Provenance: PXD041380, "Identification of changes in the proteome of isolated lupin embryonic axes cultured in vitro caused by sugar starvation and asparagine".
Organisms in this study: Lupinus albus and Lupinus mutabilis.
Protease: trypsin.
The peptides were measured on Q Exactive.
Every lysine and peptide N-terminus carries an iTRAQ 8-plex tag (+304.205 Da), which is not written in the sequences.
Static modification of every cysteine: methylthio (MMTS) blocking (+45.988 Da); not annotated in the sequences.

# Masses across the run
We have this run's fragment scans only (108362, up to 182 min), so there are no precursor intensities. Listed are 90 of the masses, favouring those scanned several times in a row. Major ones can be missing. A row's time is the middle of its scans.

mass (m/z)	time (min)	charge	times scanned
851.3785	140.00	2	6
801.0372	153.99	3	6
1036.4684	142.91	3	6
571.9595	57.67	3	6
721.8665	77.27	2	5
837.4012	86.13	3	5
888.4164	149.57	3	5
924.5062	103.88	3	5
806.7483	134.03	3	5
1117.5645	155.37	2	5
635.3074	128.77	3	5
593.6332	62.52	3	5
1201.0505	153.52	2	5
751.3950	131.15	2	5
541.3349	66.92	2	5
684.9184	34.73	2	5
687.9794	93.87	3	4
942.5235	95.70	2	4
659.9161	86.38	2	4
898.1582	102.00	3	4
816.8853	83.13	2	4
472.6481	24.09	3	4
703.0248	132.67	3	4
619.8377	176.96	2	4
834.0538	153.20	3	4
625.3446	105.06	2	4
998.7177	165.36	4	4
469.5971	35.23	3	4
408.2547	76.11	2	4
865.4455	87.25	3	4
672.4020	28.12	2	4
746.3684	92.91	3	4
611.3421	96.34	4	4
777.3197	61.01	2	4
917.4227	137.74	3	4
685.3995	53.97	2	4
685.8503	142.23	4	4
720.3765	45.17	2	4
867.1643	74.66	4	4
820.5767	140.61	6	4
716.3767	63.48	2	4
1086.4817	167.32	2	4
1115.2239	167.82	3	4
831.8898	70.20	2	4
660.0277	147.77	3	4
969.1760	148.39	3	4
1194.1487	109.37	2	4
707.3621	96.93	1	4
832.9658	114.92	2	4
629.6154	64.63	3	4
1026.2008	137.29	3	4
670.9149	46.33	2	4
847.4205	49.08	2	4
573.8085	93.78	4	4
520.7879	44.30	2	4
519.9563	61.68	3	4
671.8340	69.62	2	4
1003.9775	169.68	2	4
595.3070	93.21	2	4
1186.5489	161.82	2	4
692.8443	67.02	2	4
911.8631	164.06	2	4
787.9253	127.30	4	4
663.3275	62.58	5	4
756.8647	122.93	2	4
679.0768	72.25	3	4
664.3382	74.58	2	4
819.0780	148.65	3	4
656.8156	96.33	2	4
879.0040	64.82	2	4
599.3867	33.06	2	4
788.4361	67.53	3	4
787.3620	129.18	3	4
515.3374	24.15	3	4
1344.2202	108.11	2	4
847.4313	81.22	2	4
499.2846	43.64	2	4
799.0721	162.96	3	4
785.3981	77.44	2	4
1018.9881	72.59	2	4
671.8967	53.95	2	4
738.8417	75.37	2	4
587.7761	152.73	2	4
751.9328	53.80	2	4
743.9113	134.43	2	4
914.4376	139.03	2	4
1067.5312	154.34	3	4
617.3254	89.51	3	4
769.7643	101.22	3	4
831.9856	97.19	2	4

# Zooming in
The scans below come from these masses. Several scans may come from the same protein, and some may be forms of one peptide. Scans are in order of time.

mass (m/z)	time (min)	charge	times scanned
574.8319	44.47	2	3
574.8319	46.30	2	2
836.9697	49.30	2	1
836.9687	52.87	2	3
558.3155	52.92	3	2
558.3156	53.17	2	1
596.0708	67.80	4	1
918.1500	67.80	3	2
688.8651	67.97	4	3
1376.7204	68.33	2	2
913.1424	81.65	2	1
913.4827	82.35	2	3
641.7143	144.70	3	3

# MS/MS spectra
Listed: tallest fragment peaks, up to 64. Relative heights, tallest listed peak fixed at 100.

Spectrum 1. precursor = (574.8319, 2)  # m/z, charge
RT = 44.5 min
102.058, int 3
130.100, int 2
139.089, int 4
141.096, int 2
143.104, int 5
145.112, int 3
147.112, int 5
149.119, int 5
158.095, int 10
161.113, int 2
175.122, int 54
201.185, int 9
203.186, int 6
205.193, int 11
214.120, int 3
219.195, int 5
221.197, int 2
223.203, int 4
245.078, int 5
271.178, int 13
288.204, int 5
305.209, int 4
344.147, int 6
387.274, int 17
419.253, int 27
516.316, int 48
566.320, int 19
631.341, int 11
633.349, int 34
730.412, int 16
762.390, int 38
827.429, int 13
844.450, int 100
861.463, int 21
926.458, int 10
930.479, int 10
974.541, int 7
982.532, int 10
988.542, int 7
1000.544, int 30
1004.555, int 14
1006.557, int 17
Sequences that fit:
1. NVDEVLR: 99%
Identified fragments: y1-NH3 at 158.10 | y1 at 175.12 | int(DE) at 245.08 | y2-NH3 at 271.18 | y2 at 288.20 | int(VDE) at 344.15 | y3 at 387.27 | b1 at 419.25 | y4 at 516.32 | precursor-NH3++ at 566.32 | y5 at 631.34 | b3 at 633.35 | y6 at 730.41 | b4 at 762.39 | b5-NH3 at 844.45 | b5 at 861.46 | b6 at 974.54

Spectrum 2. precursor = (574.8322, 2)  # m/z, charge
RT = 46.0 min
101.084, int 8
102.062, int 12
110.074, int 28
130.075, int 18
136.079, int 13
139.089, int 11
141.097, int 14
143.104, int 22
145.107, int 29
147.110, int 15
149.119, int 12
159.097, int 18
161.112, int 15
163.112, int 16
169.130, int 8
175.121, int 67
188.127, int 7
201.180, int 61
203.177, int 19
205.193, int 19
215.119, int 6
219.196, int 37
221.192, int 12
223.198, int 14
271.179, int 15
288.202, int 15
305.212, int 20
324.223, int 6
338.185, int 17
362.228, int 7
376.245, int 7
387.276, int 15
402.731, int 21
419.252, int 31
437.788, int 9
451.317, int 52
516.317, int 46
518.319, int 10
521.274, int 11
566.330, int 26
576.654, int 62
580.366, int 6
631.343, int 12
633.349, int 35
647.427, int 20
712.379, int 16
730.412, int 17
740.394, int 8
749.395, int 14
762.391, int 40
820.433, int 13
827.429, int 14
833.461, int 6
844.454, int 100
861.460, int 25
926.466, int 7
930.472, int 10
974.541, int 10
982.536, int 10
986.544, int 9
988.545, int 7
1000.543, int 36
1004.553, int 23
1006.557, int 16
The same precursor as scan 1, but 2 min later. The peaks in common include that scan's b5, b6, y1, y2, y3, y4, y5 and y6.
Sequences that fit:
1. NVDEVLR: 99%
Identified fragments: y1 at 175.12 | y2-NH3 at 271.18 | y2 at 288.20 | tag ion at 305.21 | y3 at 387.28 | b1 at 419.25 | y4 at 516.32 | b2 at 518.32 | precursor-NH3++ at 566.33 | y5 at 631.34 | b3 at 633.35 | y6 at 730.41 | b4 at 762.39 | a5 at 833.46 | b5 at 861.46 | b6 at 974.54

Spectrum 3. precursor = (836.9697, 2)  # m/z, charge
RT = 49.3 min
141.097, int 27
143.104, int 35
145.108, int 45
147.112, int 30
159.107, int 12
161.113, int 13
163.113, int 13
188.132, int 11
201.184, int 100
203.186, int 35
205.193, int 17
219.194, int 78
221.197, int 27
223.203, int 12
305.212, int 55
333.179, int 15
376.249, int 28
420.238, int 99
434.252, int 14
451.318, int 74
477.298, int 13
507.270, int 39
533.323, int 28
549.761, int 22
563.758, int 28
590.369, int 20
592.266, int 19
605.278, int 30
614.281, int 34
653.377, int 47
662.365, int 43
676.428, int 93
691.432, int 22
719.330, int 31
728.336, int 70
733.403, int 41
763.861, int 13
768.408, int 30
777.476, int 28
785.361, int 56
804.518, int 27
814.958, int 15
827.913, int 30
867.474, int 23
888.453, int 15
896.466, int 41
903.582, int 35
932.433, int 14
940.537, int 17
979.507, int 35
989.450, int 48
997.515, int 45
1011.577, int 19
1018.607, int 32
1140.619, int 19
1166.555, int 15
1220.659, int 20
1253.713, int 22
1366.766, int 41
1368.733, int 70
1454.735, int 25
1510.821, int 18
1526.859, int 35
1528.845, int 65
Sequences that fit:
1. DIEAYTPGAK: 99%
Identified fragments: tag ion at 305.21 | b1 at 420.24 | y1 at 451.32 | b2 at 533.32 | b3 at 662.37 | y4 at 676.43 | b4 at 733.40 | y5 at 777.48 | b5 at 896.47 | y6 at 940.54 | b6-H2O at 979.51 | b6 at 997.52 | y7 at 1011.58 | y8 at 1140.62 | y9 at 1253.71

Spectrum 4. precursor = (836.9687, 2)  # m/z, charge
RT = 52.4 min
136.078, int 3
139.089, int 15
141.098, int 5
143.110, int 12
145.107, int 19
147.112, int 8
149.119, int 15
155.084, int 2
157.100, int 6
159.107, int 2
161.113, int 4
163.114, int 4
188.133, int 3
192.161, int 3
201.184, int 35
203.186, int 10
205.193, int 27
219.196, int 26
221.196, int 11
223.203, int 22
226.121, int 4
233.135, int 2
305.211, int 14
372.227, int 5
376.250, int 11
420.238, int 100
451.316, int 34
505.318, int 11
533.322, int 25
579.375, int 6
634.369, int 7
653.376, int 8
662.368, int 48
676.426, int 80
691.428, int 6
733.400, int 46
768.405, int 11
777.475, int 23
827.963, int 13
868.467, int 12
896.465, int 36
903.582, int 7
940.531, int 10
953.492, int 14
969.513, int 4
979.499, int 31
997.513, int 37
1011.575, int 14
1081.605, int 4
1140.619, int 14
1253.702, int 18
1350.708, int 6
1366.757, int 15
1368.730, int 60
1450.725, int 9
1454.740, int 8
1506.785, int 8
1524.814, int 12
Same precursor as scan 3, but 3 min later. The peaks in common include scan 3's b6, y1, y4, y5, y6, y7, y8 and y9.
Sequences that fit:
1. DIEAYTPGAK: 99%
Identified fragments: tag ion at 305.21 | b1 at 420.24 | y1 at 451.32 | b2 at 533.32 | y3 at 579.38 | a3 at 634.37 | b3 at 662.37 | y4 at 676.43 | b4 at 733.40 | y5 at 777.48 | precursor-H2O++ at 827.96 | a5 at 868.47 | b5 at 896.47 | y6 at 940.53 | a6 at 969.51 | b6-H2O at 979.50 | b6 at 997.51 | y7 at 1011.58 | y8 at 1140.62 | y9 at 1253.70

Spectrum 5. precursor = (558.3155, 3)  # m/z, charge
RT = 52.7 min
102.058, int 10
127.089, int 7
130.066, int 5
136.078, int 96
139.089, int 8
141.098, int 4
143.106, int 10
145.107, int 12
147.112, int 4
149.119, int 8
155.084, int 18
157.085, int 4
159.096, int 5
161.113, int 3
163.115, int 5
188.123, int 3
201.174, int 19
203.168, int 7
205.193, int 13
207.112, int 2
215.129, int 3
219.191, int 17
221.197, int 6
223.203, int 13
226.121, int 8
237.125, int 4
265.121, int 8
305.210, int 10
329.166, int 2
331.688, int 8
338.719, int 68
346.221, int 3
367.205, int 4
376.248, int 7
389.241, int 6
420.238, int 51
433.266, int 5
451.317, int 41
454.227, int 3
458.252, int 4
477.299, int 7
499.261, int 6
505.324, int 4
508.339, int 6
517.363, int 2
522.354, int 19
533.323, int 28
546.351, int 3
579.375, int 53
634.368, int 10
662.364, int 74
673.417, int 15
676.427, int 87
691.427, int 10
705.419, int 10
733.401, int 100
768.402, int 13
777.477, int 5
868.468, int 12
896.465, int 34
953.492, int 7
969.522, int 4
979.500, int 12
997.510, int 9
The same neutral mass as scan 3, in a different charge state, but 3 min later. Shared peaks include that scan's b2, b3, b4, b5, b6, y1, y4 and y5.
Sequences that fit:
1. DIEAYTPGAK: 99%
Identified fragments: tag ion at 305.21 | y4++ at 338.72 | y5++ at 389.24 | b1 at 420.24 | y1 at 451.32 | a2 at 505.32 | y2 at 522.35 | b2 at 533.32 | y3 at 579.38 | a3 at 634.37 | b3 at 662.36 | y4 at 676.43 | b4 at 733.40 | y5 at 777.48 | a5 at 868.47 | b5 at 896.47 | a6 at 969.52 | b6-H2O at 979.50 | b6 at 997.51

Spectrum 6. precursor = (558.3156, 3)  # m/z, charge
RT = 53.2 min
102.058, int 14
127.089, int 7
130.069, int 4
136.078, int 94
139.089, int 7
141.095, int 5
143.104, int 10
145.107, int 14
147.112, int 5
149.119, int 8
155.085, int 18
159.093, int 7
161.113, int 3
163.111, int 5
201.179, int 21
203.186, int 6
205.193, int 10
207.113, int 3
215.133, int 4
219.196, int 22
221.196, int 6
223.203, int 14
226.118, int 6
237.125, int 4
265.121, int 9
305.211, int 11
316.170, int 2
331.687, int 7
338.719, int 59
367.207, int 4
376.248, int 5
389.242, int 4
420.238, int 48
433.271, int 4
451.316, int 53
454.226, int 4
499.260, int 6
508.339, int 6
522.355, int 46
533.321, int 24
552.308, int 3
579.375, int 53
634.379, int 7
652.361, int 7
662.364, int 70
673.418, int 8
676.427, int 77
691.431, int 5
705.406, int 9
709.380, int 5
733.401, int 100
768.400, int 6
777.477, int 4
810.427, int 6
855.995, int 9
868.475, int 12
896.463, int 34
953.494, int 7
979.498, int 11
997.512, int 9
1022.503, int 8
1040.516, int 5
Same neutral mass as scan 3, in a different charge state, but 4 min later. Shared peaks include scan 3's b2, b3, b4, b5, b6, y1, y4 and y5.
Sequences that fit:
1. DIEAYTPGAK: 99%
Identified fragments: int(PGA) at 226.12 | tag ion at 305.21 | y4++ at 338.72 | y5++ at 389.24 | b1 at 420.24 | y1 at 451.32 | y2 at 522.36 | b2 at 533.32 | precursor-H2O+++ at 552.31 | y3 at 579.38 | b3 at 662.36 | y4 at 676.43 | a4 at 705.41 | b4 at 733.40 | y5 at 777.48 | a5 at 868.48 | b5 at 896.46 | b6-H2O at 979.50 | b6 at 997.51

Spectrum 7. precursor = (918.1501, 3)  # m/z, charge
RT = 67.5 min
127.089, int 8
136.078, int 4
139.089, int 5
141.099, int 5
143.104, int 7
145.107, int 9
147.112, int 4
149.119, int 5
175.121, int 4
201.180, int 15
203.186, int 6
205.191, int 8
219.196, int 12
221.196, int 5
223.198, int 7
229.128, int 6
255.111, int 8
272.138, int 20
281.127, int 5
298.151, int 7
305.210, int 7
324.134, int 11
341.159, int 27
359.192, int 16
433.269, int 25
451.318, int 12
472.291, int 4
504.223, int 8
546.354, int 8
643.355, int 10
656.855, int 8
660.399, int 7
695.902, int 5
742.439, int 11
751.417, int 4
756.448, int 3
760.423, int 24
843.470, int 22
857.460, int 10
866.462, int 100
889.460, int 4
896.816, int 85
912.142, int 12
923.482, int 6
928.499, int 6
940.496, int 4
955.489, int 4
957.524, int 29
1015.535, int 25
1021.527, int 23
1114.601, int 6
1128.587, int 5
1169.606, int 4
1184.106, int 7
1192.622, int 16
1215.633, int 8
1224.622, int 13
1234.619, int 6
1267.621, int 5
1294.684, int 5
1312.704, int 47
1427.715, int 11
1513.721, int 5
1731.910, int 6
Sequences that fit:
1. QLNM[Oxidation]VDPDEKDSIGNLPSR: 99%
Identified fragments: y1 at 175.12 | tag ion at 305.21 | b1 at 433.27 | y4 at 472.29 | b2 at 546.35 | y6 at 643.36 | b3 at 660.40 | y10++ at 695.90 | y11-H2O++ at 751.42 | y7 at 756.45 | y11++ at 760.42 | y8 at 843.47 | y13-H2O++ at 857.46 | y13++ at 866.46 | b5-NH3 at 889.46 | precursor-CH4SO+++ at 896.82 | precursor-H2O+++ at 912.14 | y9-H2O at 940.50 | b11++ at 955.49 | b6-CH4SO at 957.52 | b6 at 1021.53 | b8-CH4SO at 1169.61 | y13 at 1731.91

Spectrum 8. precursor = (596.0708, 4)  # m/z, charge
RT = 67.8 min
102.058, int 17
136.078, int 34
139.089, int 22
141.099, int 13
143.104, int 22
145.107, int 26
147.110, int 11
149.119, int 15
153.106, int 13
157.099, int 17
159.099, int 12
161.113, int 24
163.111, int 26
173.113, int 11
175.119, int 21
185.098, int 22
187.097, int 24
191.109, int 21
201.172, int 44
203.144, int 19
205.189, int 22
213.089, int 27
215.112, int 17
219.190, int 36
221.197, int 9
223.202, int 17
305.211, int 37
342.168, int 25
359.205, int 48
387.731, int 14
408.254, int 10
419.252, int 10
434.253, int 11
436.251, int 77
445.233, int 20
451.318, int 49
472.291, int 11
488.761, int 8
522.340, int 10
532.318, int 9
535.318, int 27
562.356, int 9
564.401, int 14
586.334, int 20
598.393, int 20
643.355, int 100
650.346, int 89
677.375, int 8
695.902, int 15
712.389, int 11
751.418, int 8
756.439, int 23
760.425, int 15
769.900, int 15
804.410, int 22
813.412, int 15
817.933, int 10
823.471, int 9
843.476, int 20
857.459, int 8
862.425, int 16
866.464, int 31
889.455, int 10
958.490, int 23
Relative to scan 7, this peptide measures about 371.17 Da lighter. Shared peaks include that scan's y1, y4, y6, y7, y8, y10++, y11++ and y13++. Moved by the same mass, divided by the ion's charge: scan 7's b6 to 650.35 (b3 here), b11++ to 769.90 (b8++ here).
Sequences that fit:
1. MVDPDEKDSIGNLPSR: 99%
Identified fragments: y1 at 175.12 | int(DP) at 213.09 | tag ion at 305.21 | y3 at 359.21 | a1 at 408.25 | b1 at 436.25 | y4 at 472.29 | b2 at 535.32 | y5 at 586.33 | y6 at 643.36 | b3 at 650.35 | int(DEK) at 677.38 | y10++ at 695.90 | b7++ at 712.39 | y11-H2O++ at 751.42 | y7 at 756.44 | y11++ at 760.43 | b8++ at 769.90 | b9-H2O++ at 804.41 | b9++ at 813.41 | y12++ at 817.93 | y8 at 843.48 | y13-H2O++ at 857.46 | b5 at 862.43 | y13++ at 866.46 | b11-H2O++ at 889.46 | y9 at 958.49

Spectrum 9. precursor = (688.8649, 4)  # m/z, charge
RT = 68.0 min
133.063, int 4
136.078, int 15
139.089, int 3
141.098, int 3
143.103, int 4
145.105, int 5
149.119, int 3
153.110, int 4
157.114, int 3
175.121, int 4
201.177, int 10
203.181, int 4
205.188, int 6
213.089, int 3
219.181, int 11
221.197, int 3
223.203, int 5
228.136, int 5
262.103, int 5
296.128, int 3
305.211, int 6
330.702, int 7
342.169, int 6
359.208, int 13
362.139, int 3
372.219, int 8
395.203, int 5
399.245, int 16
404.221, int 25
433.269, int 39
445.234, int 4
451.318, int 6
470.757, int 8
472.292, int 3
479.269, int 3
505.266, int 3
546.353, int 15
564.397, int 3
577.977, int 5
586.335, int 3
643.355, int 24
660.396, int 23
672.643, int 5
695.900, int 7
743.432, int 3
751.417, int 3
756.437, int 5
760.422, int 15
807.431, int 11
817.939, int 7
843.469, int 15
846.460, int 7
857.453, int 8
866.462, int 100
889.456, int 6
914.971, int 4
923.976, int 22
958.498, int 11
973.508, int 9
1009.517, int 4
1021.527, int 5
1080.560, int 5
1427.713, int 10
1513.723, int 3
Same neutral mass as scan 7, at another charge and at about the same time. The peaks in common include scan 7's y1, y4, y6, y7, y8, y10++, y11++ and y13++.
Sequences that fit:
1. QLNM[Oxidation]VDPDEKDSIGNLPSR: 99%
Identified fragments: y1 at 175.12 | y4-NH3++ at 228.14 | tag ion at 305.21 | y3 at 359.21 | int(M[Oxidation]VD) at 362.14 | b1 at 433.27 | y4 at 472.29 | b2 at 546.35 | y13+++ at 577.98 | y5 at 586.34 | y6 at 643.36 | b3 at 660.40 | y10++ at 695.90 | b4-CH4SO at 743.43 | y11-H2O++ at 751.42 | y7 at 756.44 | y11++ at 760.42 | b4 at 807.43 | y12++ at 817.94 | y8 at 843.47 | y13-H2O++ at 857.45 | y13++ at 866.46 | b10-NH3++ at 889.46 | y14-H2O++ at 914.97 | y14++ at 923.98 | y9 at 958.50 | y15++ at 973.51 | b6 at 1021.53

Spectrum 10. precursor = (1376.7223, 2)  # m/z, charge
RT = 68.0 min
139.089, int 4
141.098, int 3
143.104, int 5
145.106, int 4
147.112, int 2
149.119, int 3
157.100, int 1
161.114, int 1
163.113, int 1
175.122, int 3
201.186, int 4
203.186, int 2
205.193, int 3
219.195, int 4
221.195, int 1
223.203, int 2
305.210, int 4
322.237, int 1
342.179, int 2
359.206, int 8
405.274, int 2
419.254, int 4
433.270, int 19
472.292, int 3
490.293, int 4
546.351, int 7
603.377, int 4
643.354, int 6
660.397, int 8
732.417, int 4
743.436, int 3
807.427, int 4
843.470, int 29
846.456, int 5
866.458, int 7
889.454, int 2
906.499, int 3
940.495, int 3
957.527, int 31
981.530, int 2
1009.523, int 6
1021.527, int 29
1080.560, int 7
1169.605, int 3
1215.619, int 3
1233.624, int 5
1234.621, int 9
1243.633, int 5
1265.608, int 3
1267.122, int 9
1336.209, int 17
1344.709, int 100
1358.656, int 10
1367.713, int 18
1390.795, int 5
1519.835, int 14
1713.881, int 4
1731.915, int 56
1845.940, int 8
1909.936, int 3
The same neutral mass as scan 9, at another charge and at about the same time. The peaks in common include that scan's b4, b6, y1, y3, y4, y6, y8 and y13++.
Sequences that fit:
1. QLNM[Oxidation]VDPDEKDSIGNLPSR: 99%
Identified fragments: y1 at 175.12 | tag ion at 305.21 | y3-NH3 at 342.18 | y3 at 359.21 | a1 at 405.27 | b1 at 433.27 | y4 at 472.29 | b2 at 546.35 | y6 at 643.35 | b3 at 660.40 | b4-CH4SO at 743.44 | b4 at 807.43 | y8 at 843.47 | y13++ at 866.46 | b10-NH3++ at 889.45 | b5 at 906.50 | y9-H2O at 940.50 | b6-CH4SO at 957.53 | b6 at 1021.53 | b8-CH4SO at 1169.61 | b8-H2O at 1215.62 | b8 at 1233.62 | precursor-H2O++ at 1367.71 | y10 at 1390.80 | y11 at 1519.84 | y13-H2O at 1713.88 | y13 at 1731.92

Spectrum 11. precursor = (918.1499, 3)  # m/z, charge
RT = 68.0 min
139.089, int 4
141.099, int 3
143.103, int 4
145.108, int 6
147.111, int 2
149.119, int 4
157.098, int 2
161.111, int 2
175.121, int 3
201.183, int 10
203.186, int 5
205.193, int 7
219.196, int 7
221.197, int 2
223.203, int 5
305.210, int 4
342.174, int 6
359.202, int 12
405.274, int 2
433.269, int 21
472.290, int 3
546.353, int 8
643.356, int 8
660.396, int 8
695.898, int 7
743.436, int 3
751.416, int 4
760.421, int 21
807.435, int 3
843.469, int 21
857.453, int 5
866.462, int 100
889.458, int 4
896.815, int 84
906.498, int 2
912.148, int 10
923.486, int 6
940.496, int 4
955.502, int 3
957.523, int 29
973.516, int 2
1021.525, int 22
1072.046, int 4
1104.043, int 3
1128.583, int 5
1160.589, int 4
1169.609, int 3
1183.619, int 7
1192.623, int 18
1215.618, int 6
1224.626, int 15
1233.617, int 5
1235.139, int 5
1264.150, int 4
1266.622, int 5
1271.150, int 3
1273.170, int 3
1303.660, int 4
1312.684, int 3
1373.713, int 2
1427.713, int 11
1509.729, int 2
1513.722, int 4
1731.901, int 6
The same precursor as scan 7. The peaks in common include that scan's y1, y4, y6, y8, y10++, y11++, y13 and y13++.
Sequences that fit:
1. QLNM[Oxidation]VDPDEKDSIGNLPSR: 99%
Identified fragments: y1 at 175.12 | tag ion at 305.21 | y3-NH3 at 342.17 | y3 at 359.20 | a1 at 405.27 | b1 at 433.27 | y4 at 472.29 | b2 at 546.35 | y6 at 643.36 | b3 at 660.40 | y10++ at 695.90 | b4-CH4SO at 743.44 | y11-H2O++ at 751.42 | y11++ at 760.42 | b4 at 807.44 | y8 at 843.47 | y13-H2O++ at 857.45 | y13++ at 866.46 | b5-NH3 at 889.46 | precursor-CH4SO+++ at 896.82 | b5 at 906.50 | precursor-H2O+++ at 912.15 | y9-H2O at 940.50 | b11++ at 955.50 | b6-CH4SO at 957.52 | y15++ at 973.52 | b6 at 1021.53 | y17-CH4SO++ at 1072.05 | y17++ at 1104.04 | y18-CH4SO++ at 1128.58 | y18++ at 1160.59 | b8-CH4SO at 1169.61 | b8-H2O at 1215.62 | b8 at 1233.62 | y13 at 1731.90

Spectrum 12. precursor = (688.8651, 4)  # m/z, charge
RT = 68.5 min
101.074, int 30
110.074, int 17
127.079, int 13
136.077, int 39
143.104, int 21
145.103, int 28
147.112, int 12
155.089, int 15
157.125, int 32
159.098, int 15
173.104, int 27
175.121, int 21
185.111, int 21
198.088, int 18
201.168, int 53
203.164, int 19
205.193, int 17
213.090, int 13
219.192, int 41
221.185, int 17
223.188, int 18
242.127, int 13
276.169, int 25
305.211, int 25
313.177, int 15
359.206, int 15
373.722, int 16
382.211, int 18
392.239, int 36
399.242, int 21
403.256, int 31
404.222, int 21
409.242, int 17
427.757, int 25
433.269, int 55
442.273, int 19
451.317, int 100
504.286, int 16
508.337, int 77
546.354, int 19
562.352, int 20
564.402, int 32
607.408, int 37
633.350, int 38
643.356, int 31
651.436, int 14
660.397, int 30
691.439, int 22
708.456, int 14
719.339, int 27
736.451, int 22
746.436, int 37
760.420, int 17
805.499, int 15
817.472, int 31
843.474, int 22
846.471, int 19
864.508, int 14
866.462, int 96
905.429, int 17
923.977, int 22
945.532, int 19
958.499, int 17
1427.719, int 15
Same precursor as scan 9. The peaks in common include that scan's y1, y3, y6, y8, y9, y11++, y13++ and y14++.
Sequences that fit:
1. QLNM[Oxidation]VDPDEKDSIGNLPSR: 99%
Identified fragments: y1 at 175.12 | tag ion at 305.21 | y6-H2O++ at 313.18 | y3 at 359.21 | int(GNLP) at 382.21 | b1 at 433.27 | b2 at 546.35 | y6 at 643.36 | b3 at 660.40 | y11++ at 760.42 | y8 at 843.47 | y13++ at 866.46 | y14++ at 923.98 | y9 at 958.50

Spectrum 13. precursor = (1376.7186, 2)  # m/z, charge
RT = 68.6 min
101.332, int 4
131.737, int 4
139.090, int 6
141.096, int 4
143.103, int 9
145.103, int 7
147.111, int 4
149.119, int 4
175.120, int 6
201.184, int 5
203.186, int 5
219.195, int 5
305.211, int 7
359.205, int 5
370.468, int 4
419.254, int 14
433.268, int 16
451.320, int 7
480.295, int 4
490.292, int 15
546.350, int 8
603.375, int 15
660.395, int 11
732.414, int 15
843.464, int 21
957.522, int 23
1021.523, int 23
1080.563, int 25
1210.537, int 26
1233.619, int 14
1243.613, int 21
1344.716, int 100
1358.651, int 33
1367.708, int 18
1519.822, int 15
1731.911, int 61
Same neutral mass as scan 11, in a different charge state. The peaks in common include scan 11's b2, b3, b6, b8, y1, y3, y8 and y13.
Sequences that fit:
1. QLNM[Oxidation]VDPDEKDSIGNLPSR: 90%
Identified fragments: y1 at 175.12 | tag ion at 305.21 | y3 at 359.21 | b1 at 433.27 | b2 at 546.35 | b3 at 660.40 | y8 at 843.46 | b6-CH4SO at 957.52 | b6 at 1021.52 | b8 at 1233.62 | precursor-CH4SO++ at 1344.72 | precursor-H2O++ at 1367.71 | y11 at 1519.82 | y13 at 1731.91

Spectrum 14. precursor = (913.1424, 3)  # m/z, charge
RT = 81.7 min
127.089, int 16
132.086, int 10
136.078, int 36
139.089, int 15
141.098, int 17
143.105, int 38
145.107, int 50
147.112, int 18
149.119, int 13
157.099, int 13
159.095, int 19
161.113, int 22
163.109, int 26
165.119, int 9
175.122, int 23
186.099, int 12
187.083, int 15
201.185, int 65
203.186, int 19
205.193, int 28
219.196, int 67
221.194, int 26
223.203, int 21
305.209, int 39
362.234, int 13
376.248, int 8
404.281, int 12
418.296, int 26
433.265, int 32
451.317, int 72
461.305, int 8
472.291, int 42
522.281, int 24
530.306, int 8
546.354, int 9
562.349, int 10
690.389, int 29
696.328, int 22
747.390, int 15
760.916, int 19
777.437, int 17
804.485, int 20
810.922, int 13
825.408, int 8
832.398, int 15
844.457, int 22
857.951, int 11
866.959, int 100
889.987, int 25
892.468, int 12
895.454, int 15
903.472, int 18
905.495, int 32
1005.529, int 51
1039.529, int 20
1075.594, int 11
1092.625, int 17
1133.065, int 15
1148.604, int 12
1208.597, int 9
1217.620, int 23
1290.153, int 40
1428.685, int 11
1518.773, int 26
Compared with scan 11, the neutral mass is about 15.02 Da lighter. Recurring here: that scan's b2, y1 and y4.
Sequences that fit:
1. QLNMVDPDEKDSIGN[Deamidated]LPSR: 98%
Identified fragments: y1 at 175.12 | y4 at 472.29 | b2 at 546.35 | y11++ at 760.92 | y8 at 844.46 | y13-H2O++ at 857.95 | y13++ at 866.96 | b10++ at 889.99 | b6 at 1005.53 | y16++ at 1039.53 | b8 at 1217.62

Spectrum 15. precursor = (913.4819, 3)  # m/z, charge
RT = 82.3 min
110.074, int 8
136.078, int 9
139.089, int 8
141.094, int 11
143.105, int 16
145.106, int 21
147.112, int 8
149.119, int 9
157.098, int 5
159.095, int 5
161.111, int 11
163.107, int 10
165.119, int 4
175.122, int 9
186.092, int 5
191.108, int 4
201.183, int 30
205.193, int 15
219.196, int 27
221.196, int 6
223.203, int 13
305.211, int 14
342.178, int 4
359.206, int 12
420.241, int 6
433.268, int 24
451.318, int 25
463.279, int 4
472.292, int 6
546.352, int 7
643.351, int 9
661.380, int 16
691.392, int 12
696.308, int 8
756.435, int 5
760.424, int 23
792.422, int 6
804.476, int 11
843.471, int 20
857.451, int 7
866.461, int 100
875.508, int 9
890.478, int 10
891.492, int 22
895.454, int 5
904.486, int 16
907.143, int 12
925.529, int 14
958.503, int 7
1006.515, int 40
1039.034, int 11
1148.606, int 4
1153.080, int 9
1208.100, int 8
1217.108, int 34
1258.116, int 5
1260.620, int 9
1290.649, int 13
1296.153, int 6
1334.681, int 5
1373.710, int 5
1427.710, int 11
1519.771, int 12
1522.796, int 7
Sequences that fit:
1. QLN[Deamidated]MVDPDEKDSIGNLPSR as its M+1 isotope: 90%
Identified fragments: y1 at 175.12 | tag ion at 305.21 | y3-NH3 at 342.18 | y3 at 359.21 | b1 at 433.27 | y4 at 472.29 | b2 at 546.35 | y6 at 643.35 | b3 at 661.38 | y7 at 756.44 | y11++ at 760.42 | b4 at 792.42 | y8 at 843.47 | y13-H2O++ at 857.45 | y13++ at 866.46 | b10++ at 890.48 | b5 at 891.49 | precursor-H2O+++ at 907.14 | y9 at 958.50 | b6 at 1006.52 | y16++ at 1039.03 | y18++ at 1153.08

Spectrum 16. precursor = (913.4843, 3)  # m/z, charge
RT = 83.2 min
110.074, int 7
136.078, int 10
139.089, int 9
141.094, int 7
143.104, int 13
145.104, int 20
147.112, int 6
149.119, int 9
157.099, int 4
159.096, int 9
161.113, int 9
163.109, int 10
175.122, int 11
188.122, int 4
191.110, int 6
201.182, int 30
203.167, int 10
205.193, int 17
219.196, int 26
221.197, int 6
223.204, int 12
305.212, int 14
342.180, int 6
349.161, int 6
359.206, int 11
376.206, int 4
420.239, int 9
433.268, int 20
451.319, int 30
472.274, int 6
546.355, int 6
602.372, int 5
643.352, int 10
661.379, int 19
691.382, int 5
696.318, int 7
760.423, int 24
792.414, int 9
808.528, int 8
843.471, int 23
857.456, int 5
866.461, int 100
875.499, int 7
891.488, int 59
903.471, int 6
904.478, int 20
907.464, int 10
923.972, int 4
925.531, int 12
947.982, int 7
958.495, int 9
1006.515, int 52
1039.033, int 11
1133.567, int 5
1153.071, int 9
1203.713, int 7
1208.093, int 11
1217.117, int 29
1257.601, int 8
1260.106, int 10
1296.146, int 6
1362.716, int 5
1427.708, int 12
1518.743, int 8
Sequences that fit:
1. QLN[Deamidated]MVDPDEKDSIGNLPSR as its M+1 isotope: 90%
Identified fragments: y1 at 175.12 | tag ion at 305.21 | y3-NH3 at 342.18 | y3 at 359.21 | b1 at 433.27 | b2 at 546.36 | y6 at 643.35 | b3 at 661.38 | y11++ at 760.42 | b4 at 792.41 | y8 at 843.47 | y13-H2O++ at 857.46 | y13++ at 866.46 | b5 at 891.49 | precursor-NH3+++ at 907.46 | y14++ at 923.97 | b11++ at 947.98 | y9 at 958.50 | b6 at 1006.52 | y16++ at 1039.03 | b15++ at 1133.57 | y18++ at 1153.07

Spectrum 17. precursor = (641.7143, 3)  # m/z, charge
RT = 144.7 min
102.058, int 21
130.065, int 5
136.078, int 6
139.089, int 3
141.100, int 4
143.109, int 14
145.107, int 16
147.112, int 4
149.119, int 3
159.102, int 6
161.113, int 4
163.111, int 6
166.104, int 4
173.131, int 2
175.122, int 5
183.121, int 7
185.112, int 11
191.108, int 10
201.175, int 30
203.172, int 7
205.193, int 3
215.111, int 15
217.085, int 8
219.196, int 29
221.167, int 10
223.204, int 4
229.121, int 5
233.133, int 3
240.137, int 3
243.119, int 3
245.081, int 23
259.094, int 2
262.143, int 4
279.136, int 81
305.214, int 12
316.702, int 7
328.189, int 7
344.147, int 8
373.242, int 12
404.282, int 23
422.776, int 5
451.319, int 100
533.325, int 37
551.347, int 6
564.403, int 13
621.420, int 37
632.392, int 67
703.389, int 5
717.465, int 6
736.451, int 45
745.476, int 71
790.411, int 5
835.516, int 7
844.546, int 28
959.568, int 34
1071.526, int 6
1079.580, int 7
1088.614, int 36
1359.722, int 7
Sequences that fit:
1. VEVLVDEVDGLK: 99%
Identified fragments: tag ion at 305.21 | int(LVD) at 328.19 | int(VDE) at 344.15 | b1 at 404.28 | y1 at 451.32 | b2 at 533.33 | y2 at 564.40 | y3 at 621.42 | b3 at 632.39 | y4 at 736.45 | b4 at 745.48 | y5 at 835.52 | b5 at 844.55 | b6 at 959.57 | y7 at 1079.58 | b7 at 1088.61 | b10 at 1359.72

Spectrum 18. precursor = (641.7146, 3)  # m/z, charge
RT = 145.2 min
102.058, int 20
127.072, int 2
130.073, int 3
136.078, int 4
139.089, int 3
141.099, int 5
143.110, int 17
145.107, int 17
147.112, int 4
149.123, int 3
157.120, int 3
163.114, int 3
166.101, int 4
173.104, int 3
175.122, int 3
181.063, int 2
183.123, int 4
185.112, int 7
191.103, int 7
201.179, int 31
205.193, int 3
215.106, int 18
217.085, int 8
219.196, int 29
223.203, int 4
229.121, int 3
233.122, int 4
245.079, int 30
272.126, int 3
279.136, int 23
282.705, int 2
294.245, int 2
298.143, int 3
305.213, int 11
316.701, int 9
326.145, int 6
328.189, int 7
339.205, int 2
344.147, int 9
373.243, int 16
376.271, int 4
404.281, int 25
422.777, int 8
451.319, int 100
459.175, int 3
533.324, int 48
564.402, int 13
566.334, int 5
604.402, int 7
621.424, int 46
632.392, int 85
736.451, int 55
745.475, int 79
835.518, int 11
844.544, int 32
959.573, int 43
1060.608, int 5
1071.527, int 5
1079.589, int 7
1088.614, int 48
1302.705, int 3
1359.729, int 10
Same precursor as scan 17. Shared peaks include that scan's b7, b10, y1, y2, y3, y4, y5 and y7.
Sequences that fit:
1. VEVLVDEVDGLK: 99%
Identified fragments: int(DE) at 245.08 | int(VDG) at 272.13 | y2++ at 282.71 | tag ion at 305.21 | int(LVD) at 328.19 | int(VDE) at 344.15 | b1 at 404.28 | y1 at 451.32 | int(DEVD) at 459.18 | b2 at 533.32 | y2 at 564.40 | a3 at 604.40 | y3 at 621.42 | b3 at 632.39 | y4 at 736.45 | b4 at 745.48 | y5 at 835.52 | b5 at 844.54 | b6 at 959.57 | y7 at 1079.59 | b7 at 1088.61 | b9 at 1302.71 | b10 at 1359.73

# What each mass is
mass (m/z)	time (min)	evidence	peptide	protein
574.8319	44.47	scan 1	NVDEVLR	Peroxiredoxin (A0AAV1XU52)
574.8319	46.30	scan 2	NVDEVLR	Peroxiredoxin (A0AAV1XU52)
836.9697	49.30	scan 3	DIEAYTPGAK	Peroxiredoxin (A0AAV1XU52)
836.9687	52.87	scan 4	DIEAYTPGAK	Peroxiredoxin (A0AAV1XU52)
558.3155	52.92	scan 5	DIEAYTPGAK	Peroxiredoxin (A0AAV1XU52)
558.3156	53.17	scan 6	DIEAYTPGAK	Peroxiredoxin (A0AAV1XU52)
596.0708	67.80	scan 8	MVDPDEKDSIGNLPSR	Peroxiredoxin (A0AAV1XU52)
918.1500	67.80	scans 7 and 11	QLNM[Oxidation]VDPDEKDSIGNLPSR	Peroxiredoxin (A0AAV1XU52)
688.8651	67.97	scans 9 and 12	QLNM[Oxidation]VDPDEKDSIGNLPSR	Peroxiredoxin (A0AAV1XU52)
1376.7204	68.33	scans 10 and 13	QLNM[Oxidation]VDPDEKDSIGNLPSR	Peroxiredoxin (A0AAV1XU52)
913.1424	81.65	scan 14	QLNMVDPDEKDSIGN[Deamidated]LPSR	Peroxiredoxin (A0AAV1XU52)
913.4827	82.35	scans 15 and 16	QLN[Deamidated]MVDPDEKDSIGNLPSR as its M+1 isotope	Peroxiredoxin (A0AAV1XU52)
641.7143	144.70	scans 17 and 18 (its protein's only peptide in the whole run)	VEVLVDEVDGLK	Putative strictosidine synthase transcription factor WD40-like family (A0A6A4NWD0) (rests on one peptide)

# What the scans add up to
- Scans 1, 2, 3, 4, 5, 6, 7, 8, 9, 10, 11, 12, 13, 14, 15 and 16: 4 peptides of Peroxiredoxin (LLUT_LOCUS25857, A0AAV1XU52, Lupinus luteus). These scans cover residues 84-93, 109-127 and 151-157 of its 218 residues.